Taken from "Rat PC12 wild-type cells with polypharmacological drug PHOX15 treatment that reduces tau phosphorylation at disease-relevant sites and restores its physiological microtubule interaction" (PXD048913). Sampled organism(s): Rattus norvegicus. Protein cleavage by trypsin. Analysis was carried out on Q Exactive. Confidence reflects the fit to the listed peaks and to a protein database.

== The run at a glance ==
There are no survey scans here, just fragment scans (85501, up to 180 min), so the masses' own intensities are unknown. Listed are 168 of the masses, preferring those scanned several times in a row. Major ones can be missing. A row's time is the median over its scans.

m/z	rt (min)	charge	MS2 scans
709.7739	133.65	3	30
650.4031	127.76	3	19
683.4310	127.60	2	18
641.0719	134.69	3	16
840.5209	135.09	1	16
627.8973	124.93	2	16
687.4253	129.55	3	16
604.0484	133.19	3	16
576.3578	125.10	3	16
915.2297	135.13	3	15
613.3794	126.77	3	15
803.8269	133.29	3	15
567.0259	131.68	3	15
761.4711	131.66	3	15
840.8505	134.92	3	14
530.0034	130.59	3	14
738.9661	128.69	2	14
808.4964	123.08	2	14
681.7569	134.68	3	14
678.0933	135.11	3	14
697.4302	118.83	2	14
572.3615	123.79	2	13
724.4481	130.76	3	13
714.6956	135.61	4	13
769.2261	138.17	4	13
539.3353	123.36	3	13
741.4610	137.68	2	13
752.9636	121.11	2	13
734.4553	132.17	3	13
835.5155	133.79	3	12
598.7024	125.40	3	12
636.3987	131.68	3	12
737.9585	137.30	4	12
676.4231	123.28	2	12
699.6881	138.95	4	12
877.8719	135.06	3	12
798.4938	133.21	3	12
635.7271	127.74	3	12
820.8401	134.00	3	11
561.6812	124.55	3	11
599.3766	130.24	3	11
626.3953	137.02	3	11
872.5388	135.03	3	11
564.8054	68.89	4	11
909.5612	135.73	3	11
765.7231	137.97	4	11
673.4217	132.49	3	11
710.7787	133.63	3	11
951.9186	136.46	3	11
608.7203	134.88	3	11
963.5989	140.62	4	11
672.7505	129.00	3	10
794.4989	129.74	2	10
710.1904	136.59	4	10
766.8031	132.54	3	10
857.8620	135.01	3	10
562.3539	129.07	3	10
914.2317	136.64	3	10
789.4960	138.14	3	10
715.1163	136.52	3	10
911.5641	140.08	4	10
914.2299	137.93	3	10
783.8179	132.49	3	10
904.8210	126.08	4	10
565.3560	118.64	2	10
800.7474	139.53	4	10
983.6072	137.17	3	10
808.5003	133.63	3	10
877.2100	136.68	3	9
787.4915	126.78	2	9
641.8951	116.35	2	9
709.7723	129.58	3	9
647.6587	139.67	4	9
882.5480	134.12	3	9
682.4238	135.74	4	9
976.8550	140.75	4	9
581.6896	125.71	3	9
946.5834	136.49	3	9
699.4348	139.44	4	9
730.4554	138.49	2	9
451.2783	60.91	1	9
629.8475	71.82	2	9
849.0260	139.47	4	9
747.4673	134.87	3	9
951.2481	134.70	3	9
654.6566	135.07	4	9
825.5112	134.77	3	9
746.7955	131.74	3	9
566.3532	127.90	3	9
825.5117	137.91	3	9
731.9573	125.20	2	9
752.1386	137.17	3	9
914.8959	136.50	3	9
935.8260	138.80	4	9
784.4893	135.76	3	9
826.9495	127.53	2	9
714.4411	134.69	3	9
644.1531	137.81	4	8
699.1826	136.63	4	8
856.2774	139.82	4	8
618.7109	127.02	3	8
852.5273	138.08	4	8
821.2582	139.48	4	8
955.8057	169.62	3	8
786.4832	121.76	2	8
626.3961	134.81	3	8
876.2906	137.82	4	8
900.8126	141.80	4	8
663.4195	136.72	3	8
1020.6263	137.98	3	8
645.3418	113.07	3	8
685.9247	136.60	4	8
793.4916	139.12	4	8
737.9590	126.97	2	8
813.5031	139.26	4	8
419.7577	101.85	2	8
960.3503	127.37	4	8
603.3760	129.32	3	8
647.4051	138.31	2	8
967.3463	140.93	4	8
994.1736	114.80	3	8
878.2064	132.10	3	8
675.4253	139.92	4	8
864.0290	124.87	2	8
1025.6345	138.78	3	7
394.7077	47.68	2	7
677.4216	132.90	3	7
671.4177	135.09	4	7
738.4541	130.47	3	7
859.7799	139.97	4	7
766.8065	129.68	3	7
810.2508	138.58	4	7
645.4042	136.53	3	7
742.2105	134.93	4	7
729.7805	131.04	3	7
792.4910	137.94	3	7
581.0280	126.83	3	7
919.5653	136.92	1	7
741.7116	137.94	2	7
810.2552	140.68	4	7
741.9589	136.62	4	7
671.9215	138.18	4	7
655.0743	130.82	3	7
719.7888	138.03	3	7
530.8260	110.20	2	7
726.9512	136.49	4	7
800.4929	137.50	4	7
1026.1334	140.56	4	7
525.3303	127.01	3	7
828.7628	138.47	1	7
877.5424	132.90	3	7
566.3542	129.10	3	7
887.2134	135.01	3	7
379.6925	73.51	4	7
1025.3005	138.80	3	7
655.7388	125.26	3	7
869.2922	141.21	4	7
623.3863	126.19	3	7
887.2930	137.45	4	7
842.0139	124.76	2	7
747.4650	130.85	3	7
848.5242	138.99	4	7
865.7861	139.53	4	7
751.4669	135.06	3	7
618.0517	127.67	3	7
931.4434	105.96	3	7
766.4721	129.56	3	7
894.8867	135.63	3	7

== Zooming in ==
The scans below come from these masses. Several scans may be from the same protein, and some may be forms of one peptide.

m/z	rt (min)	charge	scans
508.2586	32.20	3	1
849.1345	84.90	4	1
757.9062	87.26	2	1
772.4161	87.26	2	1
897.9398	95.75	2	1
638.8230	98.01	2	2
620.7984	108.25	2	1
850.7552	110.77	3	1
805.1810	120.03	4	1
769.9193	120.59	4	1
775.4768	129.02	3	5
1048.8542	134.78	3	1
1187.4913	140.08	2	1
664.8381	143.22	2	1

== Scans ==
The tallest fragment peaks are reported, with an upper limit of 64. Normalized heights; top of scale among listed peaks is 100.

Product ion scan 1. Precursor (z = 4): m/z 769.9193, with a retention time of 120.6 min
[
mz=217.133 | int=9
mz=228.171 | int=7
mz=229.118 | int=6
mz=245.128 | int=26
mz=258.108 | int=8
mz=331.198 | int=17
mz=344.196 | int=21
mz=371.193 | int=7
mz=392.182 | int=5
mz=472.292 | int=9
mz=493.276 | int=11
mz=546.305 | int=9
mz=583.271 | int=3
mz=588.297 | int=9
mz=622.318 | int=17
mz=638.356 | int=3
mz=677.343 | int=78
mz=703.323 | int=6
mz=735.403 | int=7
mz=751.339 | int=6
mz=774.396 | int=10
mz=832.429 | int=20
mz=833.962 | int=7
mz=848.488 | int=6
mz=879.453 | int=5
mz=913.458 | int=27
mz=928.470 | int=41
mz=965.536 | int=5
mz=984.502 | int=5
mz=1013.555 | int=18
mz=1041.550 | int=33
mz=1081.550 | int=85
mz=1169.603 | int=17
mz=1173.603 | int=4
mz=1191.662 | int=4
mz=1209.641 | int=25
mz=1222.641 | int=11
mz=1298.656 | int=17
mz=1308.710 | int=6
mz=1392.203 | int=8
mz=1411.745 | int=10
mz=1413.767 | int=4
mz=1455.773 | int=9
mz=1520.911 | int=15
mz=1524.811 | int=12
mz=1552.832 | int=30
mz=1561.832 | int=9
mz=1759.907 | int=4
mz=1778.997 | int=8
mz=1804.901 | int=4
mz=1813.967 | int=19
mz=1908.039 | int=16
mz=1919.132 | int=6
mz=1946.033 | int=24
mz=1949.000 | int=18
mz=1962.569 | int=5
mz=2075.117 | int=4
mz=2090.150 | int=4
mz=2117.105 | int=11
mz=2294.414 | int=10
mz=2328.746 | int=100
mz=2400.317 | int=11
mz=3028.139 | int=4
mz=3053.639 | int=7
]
Marked peaks: 217.133 (internal PF-CO), 228.171 (internal VK), 229.118 (internal ID), 245.128 (internal PF), 258.108 (internal QE), 331.198 (y(3)), 344.196 (internal PFV), 371.193 (internal LQE), 472.292 (internal PFVK), 493.276 (internal PPGLQ), 546.305 (b(4)), 583.271 (internal PIDQE), 588.297 (y(5)), 622.318 (internal PPGLQE), 677.343 (b(5)), 703.323 (y(6)), 774.396 (b(6)), 913.458 (y(8)), 928.470 (b(8)), 984.502 (y(9)), 1013.555 (a(9)), 1041.550 (b(9)), 1081.550 (y(10)), 1169.603 (b(10)), 1191.662 (y(22)-H2O^2), 1209.641 (y(11)), 1298.656 (b(11)), 1308.710 (y(12)), 1411.745 (b(12)), 1455.773 (y(13)), 1524.811 (b(13)), 1552.832 (y(14)), 1778.997 (y(16)), 1908.039 (y(17)), 2075.117 (b(18)-H2O), 2400.317 (y(22))
Ranked matches: {"LREFMPPGLQELIPFVKPAPIDQEPSK": "99%"}
From: Serine--tRNA ligase, cytoplasmic (Sars1, Q6P799)

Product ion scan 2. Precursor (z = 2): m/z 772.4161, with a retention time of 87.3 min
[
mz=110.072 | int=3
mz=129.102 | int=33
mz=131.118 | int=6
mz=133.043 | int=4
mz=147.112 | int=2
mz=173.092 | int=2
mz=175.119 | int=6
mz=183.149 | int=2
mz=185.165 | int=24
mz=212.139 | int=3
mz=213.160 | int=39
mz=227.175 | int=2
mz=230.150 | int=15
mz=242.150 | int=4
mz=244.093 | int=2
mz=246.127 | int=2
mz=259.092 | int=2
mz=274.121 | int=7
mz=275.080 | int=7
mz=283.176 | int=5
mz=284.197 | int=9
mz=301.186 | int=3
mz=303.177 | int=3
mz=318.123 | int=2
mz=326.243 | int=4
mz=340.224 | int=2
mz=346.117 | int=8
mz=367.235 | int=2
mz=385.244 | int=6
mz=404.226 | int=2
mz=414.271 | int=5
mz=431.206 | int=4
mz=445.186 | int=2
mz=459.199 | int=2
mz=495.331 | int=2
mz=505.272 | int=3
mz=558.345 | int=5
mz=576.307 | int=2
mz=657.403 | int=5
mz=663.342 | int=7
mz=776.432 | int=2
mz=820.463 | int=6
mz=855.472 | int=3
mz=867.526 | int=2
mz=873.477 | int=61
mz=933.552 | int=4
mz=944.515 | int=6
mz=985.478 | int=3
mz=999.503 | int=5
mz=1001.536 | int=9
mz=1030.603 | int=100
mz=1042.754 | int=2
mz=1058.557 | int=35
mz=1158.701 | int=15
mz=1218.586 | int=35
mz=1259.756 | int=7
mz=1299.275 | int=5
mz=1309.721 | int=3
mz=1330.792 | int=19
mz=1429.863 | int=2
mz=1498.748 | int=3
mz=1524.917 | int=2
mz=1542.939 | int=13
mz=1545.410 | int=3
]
Marked peaks: 133.043 (Imm-C(cam)), 173.092 (internal AT), 175.119 (y(1)), 185.165 (a(2)), 213.160 (b(2)), 227.175 (internal LL), 246.127 (internal LC[Carbamidomethyl]-CO), 274.121 (internal LC[Carbamidomethyl]), 275.080 (internal C[Carbamidomethyl]GG), 303.177 (y(2)), 326.243 (b(3)), 346.117 (internal C[Carbamidomethyl]GGA), 404.226 (y(3)), 505.272 (y(4)), 576.307 (y(5)), 663.342 (y(6)), 776.432 (y(7)), 855.472 (y(8)-H2O), 873.477 (y(8)), 944.515 (y(9)), 1001.536 (y(10)), 1058.557 (y(11)), 1218.586 (y(12))
Ranked matches: {"VLLC[Carbamidomethyl]GGAPLSATTQR": "99%"}
From: Fatty acid CoA ligase Acsl3 (Acsl3, Q63151)

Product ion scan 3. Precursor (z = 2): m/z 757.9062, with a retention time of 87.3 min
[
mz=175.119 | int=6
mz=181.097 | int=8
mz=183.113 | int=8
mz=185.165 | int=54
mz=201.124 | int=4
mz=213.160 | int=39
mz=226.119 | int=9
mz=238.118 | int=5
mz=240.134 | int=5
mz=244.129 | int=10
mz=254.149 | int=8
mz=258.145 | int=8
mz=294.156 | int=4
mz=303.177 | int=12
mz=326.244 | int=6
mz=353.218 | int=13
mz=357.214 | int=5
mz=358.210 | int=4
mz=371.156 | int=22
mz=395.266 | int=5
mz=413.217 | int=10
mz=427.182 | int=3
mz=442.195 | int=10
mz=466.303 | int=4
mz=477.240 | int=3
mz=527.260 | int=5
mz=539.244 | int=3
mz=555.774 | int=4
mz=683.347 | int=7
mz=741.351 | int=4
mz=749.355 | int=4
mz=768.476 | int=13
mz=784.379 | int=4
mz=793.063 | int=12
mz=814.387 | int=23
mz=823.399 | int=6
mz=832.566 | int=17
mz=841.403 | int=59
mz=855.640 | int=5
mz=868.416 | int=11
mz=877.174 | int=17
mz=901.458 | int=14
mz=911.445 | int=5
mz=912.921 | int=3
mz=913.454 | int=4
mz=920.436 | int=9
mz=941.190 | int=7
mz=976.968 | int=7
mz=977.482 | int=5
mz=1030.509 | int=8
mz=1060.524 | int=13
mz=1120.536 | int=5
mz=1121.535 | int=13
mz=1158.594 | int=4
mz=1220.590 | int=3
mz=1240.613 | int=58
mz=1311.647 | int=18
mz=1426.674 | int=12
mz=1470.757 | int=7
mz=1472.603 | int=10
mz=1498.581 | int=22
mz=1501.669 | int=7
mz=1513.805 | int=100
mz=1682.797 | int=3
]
Marked peaks: nothing assigned
Ranked matches: no reliable match

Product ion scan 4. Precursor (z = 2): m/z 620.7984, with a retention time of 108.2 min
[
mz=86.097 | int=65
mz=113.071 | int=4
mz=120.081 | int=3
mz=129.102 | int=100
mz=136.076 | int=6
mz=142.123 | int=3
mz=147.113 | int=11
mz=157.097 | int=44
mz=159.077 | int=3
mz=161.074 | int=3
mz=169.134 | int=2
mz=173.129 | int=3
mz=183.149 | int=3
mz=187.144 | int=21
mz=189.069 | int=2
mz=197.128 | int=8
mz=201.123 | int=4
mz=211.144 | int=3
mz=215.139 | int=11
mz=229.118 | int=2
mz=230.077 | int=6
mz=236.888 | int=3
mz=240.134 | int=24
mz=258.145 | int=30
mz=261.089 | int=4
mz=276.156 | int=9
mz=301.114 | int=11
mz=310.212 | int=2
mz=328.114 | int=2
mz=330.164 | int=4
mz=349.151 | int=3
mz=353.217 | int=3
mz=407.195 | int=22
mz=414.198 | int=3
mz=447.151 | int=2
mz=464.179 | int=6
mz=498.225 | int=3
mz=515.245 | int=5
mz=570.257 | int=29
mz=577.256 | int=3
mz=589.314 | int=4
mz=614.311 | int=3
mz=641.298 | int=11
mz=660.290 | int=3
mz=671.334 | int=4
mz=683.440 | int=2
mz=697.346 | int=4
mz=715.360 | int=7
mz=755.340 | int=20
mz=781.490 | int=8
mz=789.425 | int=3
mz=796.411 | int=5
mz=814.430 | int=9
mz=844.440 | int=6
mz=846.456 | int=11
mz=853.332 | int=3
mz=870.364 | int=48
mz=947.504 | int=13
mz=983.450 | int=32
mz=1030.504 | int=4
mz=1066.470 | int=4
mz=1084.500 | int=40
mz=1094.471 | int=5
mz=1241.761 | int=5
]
Marked peaks: 86.097 (Imm-L/I), 120.081 (Imm-F), 129.102 (y(1)-H2O), 147.113 (y(1)), 173.129 (a(2)), 201.123 (b(2)), 240.134 (b(3)-H2O), 258.145 (b(3)), 353.217 (b(4)-H2O), 755.340 (y(6)), 853.332 (y(7)-NH3), 870.364 (y(7)), 983.450 (y(8)), 1094.471 (b(10))
Ranked matches: {"LSGLDVSFC[Carbamidomethyl]DK": "98%"}
From: F-box and leucine-rich repeat protein 14 (Fbxl14, A0ABK0L9R6)
Probable second peptide in the scan: KENIETVVTGSLDDLVK (3+), giving 614.311 (b(5)), 715.360 (b(6)), 814.430 (b(7)), 846.456 (y(8)), 947.504 (y(9))

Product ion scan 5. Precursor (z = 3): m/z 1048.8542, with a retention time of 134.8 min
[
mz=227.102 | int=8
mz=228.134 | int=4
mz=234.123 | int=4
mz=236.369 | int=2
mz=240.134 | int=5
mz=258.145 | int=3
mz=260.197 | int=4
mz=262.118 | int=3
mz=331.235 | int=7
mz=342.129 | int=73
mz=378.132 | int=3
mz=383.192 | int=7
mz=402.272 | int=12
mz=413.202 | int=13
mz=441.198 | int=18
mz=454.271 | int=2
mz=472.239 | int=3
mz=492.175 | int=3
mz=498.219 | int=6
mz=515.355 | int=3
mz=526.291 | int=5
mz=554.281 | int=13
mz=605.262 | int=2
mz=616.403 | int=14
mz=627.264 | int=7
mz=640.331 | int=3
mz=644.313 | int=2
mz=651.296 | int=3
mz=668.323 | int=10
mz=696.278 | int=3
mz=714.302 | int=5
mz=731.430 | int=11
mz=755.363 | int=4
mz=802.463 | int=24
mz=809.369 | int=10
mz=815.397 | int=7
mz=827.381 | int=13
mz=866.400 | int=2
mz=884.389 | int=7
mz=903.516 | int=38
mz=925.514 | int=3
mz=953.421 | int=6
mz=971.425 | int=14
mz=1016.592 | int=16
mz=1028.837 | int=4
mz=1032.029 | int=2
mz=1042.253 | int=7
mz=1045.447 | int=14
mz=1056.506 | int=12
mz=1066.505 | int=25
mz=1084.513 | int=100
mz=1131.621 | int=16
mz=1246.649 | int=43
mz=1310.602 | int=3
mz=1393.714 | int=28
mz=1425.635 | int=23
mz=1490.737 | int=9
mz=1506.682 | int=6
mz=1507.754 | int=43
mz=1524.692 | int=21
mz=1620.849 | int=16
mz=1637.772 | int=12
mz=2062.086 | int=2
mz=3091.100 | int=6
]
Marked peaks: 227.102 (internal EP), 228.134 (internal LN), 234.123 (internal NF-CO), 240.134 (b(2)-H2O), 258.145 (b(2)), 260.197 (y(2)), 262.118 (internal NF), 331.235 (y(3)), 342.129 (internal PED), 378.132 (internal FDD), 383.192 (internal EPVG), 402.272 (y(4)), 441.198 (internal PEDV), 454.271 (b(4)), 492.175 (internal NFDD), 498.219 (internal PVGED), 515.355 (y(5)), 554.281 (internal PEDVL), 616.403 (y(6)), 627.264 (internal PVGEDE), 640.331 (b(6)), 668.323 (internal PEDVLN), 731.430 (y(7)), 755.363 (b(7)), 802.463 (y(8)), 866.400 (b(8)-H2O), 884.389 (b(8)), 903.516 (y(9)), 953.421 (b(9)-H2O), 971.425 (b(9)), 1016.592 (y(10)), 1066.505 (b(10)-H2O), 1084.513 (b(10)), 1131.621 (y(11)), 1246.649 (y(12)), 1310.602 (b(12)), 1393.714 (y(13)), 1425.635 (b(13)), 1490.737 (y(14)-NH3), 1506.682 (b(14)-H2O), 1507.754 (y(14)), 1524.692 (b(14)), 1620.849 (y(15)), 1637.772 (b(15))
Ranked matches: {"KEPVGEDESIPEDVLNFDDLTADTLAALK": "99%"}
From: Serine--tRNA ligase, cytoplasmic (Sars1, Q6P799)

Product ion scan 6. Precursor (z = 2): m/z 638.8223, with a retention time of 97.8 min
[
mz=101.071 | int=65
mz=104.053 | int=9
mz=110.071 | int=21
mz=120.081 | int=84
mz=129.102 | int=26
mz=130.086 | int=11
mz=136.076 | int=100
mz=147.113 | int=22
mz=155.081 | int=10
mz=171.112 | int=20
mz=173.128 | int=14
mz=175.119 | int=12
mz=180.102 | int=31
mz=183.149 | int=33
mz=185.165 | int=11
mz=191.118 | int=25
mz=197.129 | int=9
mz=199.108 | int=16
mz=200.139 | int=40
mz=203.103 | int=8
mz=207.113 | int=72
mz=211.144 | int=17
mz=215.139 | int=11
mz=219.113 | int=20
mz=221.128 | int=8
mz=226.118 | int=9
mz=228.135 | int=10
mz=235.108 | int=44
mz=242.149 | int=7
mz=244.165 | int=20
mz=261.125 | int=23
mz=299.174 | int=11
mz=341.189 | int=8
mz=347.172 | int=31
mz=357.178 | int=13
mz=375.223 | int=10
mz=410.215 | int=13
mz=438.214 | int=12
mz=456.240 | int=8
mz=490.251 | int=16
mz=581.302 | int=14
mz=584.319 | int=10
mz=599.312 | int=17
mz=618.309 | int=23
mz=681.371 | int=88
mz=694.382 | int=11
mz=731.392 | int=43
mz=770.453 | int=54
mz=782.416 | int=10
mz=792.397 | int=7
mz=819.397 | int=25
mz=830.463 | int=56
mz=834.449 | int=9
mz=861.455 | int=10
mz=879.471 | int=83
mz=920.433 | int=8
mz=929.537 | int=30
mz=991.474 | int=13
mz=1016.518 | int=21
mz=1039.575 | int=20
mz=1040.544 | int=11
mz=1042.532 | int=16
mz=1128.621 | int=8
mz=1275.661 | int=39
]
Marked peaks: 120.081 (Imm-F), 129.102 (y(1)-H2O), 130.086 (y(1)-NH3), 136.076 (Imm-Y), 147.113 (y(1)), 207.113 (a(2)), 235.108 (b(2)), 244.165 (y(2)), 341.189 (y(6)^2), 438.214 (internal PGPW), 584.319 (y(5)), 681.371 (y(6)), 782.416 (y(7)), 861.455 (y(8)-H2O), 879.471 (y(8)), 1042.532 (y(9))
Ranked matches: {"SFYPTPGPWPK": "99%"}
From: MTCL family member 3 (Mtcl3, A0ABK0L8H3)
Probable second peptide in the scan: FAQVVLQDLDK (2+), giving 219.113 (b(2)), 347.172 (b(3)), 375.223 (y(3)), 490.251 (y(4)), 618.309 (y(5)), 731.392 (y(6)), 830.463 (y(7)), 1128.621 (y(10))

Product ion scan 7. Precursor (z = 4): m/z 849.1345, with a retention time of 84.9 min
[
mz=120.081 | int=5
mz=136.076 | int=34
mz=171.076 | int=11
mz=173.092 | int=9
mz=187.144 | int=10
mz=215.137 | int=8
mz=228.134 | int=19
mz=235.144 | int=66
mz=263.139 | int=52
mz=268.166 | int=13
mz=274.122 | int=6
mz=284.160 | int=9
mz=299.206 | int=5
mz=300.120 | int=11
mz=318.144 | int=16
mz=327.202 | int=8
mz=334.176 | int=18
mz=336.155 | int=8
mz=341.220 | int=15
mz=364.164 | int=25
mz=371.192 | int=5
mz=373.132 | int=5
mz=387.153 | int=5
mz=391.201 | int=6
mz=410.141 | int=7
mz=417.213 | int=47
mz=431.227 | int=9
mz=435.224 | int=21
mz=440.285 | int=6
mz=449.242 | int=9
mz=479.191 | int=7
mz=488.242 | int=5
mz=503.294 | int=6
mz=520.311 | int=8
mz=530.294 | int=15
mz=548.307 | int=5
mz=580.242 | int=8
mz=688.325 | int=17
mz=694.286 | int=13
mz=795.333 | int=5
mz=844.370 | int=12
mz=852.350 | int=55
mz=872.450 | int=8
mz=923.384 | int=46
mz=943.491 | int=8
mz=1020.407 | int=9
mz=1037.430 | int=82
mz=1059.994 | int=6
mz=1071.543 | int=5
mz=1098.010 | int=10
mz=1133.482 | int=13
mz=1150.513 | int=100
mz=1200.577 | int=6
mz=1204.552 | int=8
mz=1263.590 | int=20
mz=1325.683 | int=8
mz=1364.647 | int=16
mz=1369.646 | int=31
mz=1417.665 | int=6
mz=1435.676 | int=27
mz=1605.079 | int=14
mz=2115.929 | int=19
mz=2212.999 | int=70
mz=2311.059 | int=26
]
Marked peaks: 120.081 (Imm-F), 136.076 (Imm-Y), 171.076 (b(2)-H2O), 263.139 (y(7)^3), 284.160 (b(3)-H2O), 300.120 (internal PSD), 371.192 (internal LADA), 387.153 (internal ADAE), 488.242 (b(5)), 688.325 (b(7)), 1098.010 (y(19)-H2O^2), 1369.646 (y(12)), 2115.929 (y(18)), 2212.999 (y(19))
Ranked matches: {"STLADAEPSDPPPPYSDFHPNNQESTLSHSR": "60%"}
From: Abraxas 2, BRISC complex subunit (Abraxas2, D4A415), if the peptide is right
Probable second peptide in the scan: VYATILNAGTNTDGC[Carbamidomethyl]K (2+), giving 334.176 (b(3)), 364.164 (y(3)), 435.224 (b(4)), 479.191 (y(4)), 548.307 (b(5)), 580.242 (y(5)), 694.286 (y(6)), 795.333 (y(7)), 852.350 (y(8)), 923.384 (y(9)), 1037.430 (y(10)), 1150.513 (y(11)), 1364.647 (y(13)), 1435.676 (y(14))

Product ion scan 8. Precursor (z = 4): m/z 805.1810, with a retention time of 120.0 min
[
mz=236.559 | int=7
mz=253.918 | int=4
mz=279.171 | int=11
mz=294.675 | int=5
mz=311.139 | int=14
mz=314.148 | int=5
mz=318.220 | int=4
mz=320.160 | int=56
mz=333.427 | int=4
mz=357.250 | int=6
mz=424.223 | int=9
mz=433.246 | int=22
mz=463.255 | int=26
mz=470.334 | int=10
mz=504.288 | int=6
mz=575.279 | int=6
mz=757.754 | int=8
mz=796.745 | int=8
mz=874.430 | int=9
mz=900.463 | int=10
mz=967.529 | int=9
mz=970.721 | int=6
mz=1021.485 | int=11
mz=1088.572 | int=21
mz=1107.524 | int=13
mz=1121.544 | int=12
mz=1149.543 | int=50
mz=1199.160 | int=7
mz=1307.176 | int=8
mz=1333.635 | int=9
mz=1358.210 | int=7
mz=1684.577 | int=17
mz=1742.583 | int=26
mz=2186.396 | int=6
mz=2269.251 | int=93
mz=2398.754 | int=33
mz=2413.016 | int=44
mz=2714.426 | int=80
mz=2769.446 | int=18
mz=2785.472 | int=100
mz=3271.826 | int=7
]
Marked peaks: 320.160 (b(2)), 357.250 (y(3)), 433.246 (b(3)), 470.334 (y(4)), 504.288 (b(4)), 1199.160 (y(20)^2), 2269.251 (y(19)), 2714.426 (y(23)), 2785.472 (y(24))
Ranked matches: {"[Carbamyl]-YLIATSEQPIAALHRDEWLRPEDLPIK": "40%"}
From: Serine--tRNA ligase, cytoplasmic (Sars1, Q6P799), if the peptide is right

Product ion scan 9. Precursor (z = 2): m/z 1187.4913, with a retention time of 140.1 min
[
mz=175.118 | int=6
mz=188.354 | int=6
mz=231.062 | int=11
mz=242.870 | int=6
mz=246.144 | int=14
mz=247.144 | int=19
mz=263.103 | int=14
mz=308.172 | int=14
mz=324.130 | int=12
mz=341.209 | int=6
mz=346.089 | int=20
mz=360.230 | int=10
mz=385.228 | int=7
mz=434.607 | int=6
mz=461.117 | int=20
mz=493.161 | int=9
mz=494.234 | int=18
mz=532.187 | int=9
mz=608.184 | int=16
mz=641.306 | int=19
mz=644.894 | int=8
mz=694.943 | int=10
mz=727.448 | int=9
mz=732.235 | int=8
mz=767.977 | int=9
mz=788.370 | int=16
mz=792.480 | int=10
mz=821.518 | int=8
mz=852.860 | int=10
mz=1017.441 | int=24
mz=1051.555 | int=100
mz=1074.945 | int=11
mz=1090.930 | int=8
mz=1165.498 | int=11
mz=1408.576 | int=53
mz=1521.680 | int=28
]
Marked peaks: 246.144 (y(2)), 308.172 (b(3)), 324.130 (internal HAD), 346.089 (internal DDD), 461.117 (internal DDDD), 494.234 (b(5)), 641.306 (b(6)), 788.370 (b(7)), 1017.441 (b(9)), 1408.576 (b(12))
Ranked matches: {"AVHADFFNDFEDLFDDDDVQ": "90%"}
From: COP9 signalosome complex subunit 9 (Cops9, F7F834)

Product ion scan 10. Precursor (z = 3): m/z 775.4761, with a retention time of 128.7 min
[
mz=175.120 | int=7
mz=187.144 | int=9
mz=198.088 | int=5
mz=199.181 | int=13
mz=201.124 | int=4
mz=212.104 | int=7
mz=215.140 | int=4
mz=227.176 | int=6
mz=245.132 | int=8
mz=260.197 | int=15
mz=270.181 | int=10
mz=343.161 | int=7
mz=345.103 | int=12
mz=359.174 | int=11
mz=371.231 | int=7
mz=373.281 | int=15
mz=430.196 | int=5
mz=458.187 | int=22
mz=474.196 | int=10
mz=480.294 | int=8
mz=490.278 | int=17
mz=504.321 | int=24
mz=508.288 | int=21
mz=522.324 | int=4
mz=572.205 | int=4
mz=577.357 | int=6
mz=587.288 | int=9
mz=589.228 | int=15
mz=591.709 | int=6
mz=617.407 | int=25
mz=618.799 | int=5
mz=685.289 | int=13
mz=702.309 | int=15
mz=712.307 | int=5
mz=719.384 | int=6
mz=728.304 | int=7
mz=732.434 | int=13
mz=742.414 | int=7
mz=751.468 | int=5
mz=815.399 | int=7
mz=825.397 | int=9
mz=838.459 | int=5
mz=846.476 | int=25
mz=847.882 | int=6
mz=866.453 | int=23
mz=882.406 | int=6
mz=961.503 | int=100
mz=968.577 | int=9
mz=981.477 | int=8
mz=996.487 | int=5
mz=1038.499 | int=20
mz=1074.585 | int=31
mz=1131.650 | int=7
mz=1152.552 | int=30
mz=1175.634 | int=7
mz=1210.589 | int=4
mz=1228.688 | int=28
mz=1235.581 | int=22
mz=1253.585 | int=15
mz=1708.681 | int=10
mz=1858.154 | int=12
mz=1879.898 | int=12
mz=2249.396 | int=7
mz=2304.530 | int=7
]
Marked peaks: nothing assigned
Ranked matches: unknown

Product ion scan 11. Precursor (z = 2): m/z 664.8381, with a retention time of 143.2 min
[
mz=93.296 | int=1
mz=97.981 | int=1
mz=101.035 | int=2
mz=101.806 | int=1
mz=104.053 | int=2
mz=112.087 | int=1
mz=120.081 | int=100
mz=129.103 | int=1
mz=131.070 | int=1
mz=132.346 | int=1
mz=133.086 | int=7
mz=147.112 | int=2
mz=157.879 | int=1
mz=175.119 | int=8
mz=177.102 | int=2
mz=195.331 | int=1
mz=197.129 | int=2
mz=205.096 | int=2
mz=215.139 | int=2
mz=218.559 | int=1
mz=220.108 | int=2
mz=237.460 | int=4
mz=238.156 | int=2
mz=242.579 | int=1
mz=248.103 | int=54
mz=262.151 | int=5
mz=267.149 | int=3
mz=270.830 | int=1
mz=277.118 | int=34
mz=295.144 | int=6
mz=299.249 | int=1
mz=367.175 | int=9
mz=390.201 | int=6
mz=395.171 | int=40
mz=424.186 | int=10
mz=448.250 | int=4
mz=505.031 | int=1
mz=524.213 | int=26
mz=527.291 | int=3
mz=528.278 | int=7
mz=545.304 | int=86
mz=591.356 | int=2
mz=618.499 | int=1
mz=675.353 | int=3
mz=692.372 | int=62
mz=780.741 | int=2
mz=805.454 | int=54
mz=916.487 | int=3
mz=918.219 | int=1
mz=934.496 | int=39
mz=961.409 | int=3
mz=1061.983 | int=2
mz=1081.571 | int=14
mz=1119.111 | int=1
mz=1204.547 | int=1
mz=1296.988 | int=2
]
Marked peaks: 101.035 (b(1)), 112.087 (Imm-R-NH3), 120.081 (Imm-F), 175.119 (y(1)), 220.108 (a(2)), 248.103 (b(2)), 262.151 (y(2)), 267.149 (internal FF-CO), 277.118 (internal FE), 295.144 (internal FF), 367.175 (a(3)), 390.201 (internal FEL), 395.171 (b(3)), 424.186 (internal FFE), 448.250 (y(4)), 524.213 (b(4)), 527.291 (y(5)-H2O), 528.278 (y(5)-NH3), 545.304 (y(5)), 692.372 (y(6)), 805.454 (y(7)), 916.487 (y(8)-H2O), 934.496 (y(8)), 1081.571 (y(9))
Ranked matches: {"[Carbamyl]-GFFELFPSVSR": "90%"}
From: Aspartyl aminopeptidase (Dnpep, A6JW17)

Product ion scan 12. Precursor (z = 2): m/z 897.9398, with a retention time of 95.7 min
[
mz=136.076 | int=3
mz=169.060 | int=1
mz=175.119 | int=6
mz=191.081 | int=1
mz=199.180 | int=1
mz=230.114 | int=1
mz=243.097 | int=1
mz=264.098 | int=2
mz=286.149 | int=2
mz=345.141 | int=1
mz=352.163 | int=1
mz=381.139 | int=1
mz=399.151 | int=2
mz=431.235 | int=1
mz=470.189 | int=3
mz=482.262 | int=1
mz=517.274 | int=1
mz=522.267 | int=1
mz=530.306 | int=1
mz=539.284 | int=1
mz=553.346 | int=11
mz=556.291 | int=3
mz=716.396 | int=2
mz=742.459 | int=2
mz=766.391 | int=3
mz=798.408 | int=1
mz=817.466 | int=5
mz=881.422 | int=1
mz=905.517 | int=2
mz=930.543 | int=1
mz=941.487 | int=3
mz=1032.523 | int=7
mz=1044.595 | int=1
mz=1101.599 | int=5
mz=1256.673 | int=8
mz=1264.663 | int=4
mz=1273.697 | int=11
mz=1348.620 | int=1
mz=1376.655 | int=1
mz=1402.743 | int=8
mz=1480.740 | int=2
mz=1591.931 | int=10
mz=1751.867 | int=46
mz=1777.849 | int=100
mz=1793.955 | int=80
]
Marked peaks: 136.076 (Imm-Y), 169.060 (b(2)-NH3), 175.119 (y(1)), 553.346 (y(5)), 716.396 (y(6)), 817.466 (y(7)), 930.543 (y(8)), 1044.595 (y(9)), 1101.599 (y(10)), 1264.663 (y(11)), 1480.740 (y(13))
Ranked matches: {"GQESEYGNITYPPALR": "90%"}
From: Tyrosine-protein phosphatase non-receptor type 6 (Ptpn6, P81718)

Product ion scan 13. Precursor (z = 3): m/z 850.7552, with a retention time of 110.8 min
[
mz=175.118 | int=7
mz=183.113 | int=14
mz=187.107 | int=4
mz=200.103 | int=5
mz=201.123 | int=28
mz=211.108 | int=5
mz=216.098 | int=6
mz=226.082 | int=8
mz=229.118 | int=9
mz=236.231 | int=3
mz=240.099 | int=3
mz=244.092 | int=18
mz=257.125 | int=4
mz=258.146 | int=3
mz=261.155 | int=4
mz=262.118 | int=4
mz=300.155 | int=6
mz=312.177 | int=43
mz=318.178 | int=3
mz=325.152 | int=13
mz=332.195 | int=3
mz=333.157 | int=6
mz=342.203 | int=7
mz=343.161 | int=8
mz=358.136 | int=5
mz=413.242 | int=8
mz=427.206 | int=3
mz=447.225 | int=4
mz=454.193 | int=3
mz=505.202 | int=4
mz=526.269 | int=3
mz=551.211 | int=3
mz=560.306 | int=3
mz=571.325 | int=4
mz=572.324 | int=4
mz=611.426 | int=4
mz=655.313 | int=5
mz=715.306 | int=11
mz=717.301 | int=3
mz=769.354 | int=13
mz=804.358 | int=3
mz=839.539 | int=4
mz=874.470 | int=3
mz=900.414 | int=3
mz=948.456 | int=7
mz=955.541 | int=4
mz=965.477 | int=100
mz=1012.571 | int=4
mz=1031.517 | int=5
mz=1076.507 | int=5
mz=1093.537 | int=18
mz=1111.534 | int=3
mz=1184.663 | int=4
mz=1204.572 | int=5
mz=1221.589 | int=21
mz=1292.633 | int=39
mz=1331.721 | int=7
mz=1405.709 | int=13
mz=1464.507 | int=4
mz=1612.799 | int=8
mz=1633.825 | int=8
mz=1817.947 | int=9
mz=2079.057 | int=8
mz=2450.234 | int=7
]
Marked peaks: 175.118 (y(1)), 200.103 (internal AQ), 201.123 (a(2)), 211.108 (b(2)-H2O), 216.098 (internal NE-CO), 226.082 (internal NE-H2O), 229.118 (b(2)), 244.092 (internal NE), 257.125 (internal QQ), 262.118 (internal NF), 300.155 (internal AID), 312.177 (y(2)), 325.152 (b(3)-H2O), 332.195 (internal FAI), 333.157 (internal NFA), 342.203 (internal IDL), 343.161 (b(3)), 358.136 (internal NEN), 427.206 (y(3)), 447.225 (internal FAID), 454.193 (b(4)-H2O), 505.202 (internal NENF), 526.269 (y(4)), 655.313 (y(5)), 715.306 (b(6)-H2O), 769.354 (y(6)), 804.358 (b(7)), 900.414 (b(8)-NH3), 948.456 (y(8)-NH3), 965.477 (y(8)), 1031.517 (y(18)-NH3^2), 1076.507 (y(9)-NH3), 1093.537 (y(9)), 1204.572 (y(10)-NH3), 1221.589 (y(10)), 1292.633 (y(11)), 1405.709 (y(12)), 1633.825 (y(14)), 1817.947 (y(16)), 2079.057 (y(18))
Ranked matches: {"EVNENFAIDLIAQQPVNEVDHR": "99%"}
From: NADH dehydrogenase [ubiquinone] iron-sulfur protein 6, mitochondrial (Ndufs6, M0RAX2)

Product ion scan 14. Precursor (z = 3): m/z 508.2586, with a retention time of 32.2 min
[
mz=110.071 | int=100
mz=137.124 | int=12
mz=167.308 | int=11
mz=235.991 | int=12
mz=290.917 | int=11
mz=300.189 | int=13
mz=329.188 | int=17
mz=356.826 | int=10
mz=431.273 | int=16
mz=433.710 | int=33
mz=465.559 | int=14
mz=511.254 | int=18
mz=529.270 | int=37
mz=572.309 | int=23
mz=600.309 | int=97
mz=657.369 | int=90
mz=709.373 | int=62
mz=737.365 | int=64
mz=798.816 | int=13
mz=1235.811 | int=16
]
Marked peaks: 110.071 (Imm-H), 329.188 (y(5)^2), 431.273 (y(3)), 433.710 (b(7)^2), 600.309 (b(5)), 657.369 (y(5)), 709.373 (a(6)), 737.365 (b(6))
Ranked matches: {"RLSNEHEPEQRK": "90%"}
From: Lariat debranching enzyme (Dbr1, A6I2E0)

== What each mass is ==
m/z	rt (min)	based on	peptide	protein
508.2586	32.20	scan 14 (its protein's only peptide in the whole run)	RLSNEHEPEQRK	Dbr1 (rests on one peptide)
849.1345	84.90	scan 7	STLADAEPSDPPPPYSDFHPNNQESTLSHSR (uncertain)	Abraxas2, if the peptide is right
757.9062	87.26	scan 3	unassigned	-
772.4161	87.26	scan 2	VLLC[Carbamidomethyl]GGAPLSATTQR	Acsl3
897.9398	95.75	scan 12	GQESEYGNITYPPALR	Ptpn6
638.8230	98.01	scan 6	SFYPTPGPWPK	Mtcl3
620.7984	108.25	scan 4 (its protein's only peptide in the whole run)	LSGLDVSFC[Carbamidomethyl]DK	Fbxl14 (rests on one peptide)
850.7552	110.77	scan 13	EVNENFAIDLIAQQPVNEVDHR	Ndufs6
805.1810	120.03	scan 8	[Carbamyl]-YLIATSEQPIAALHRDEWLRPEDLPIK (only a guess)	Sars1, if the peptide is right
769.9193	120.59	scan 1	LREFMPPGLQELIPFVKPAPIDQEPSK	Sars1
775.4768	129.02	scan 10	unassigned	-
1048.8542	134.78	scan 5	KEPVGEDESIPEDVLNFDDLTADTLAALK	Sars1
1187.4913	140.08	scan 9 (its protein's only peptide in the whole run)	AVHADFFNDFEDLFDDDDVQ	Cops9 (rests on one peptide)
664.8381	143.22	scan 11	[Carbamyl]-GFFELFPSVSR	Dnpep

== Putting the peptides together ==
- Scans 1 and 5: 2 peptides of Serine--tRNA ligase, cytoplasmic (Sars1, Q6P799). These scans cover residues 71-99 and 456-482 of its 512 residues. Scan 8 may belong here too.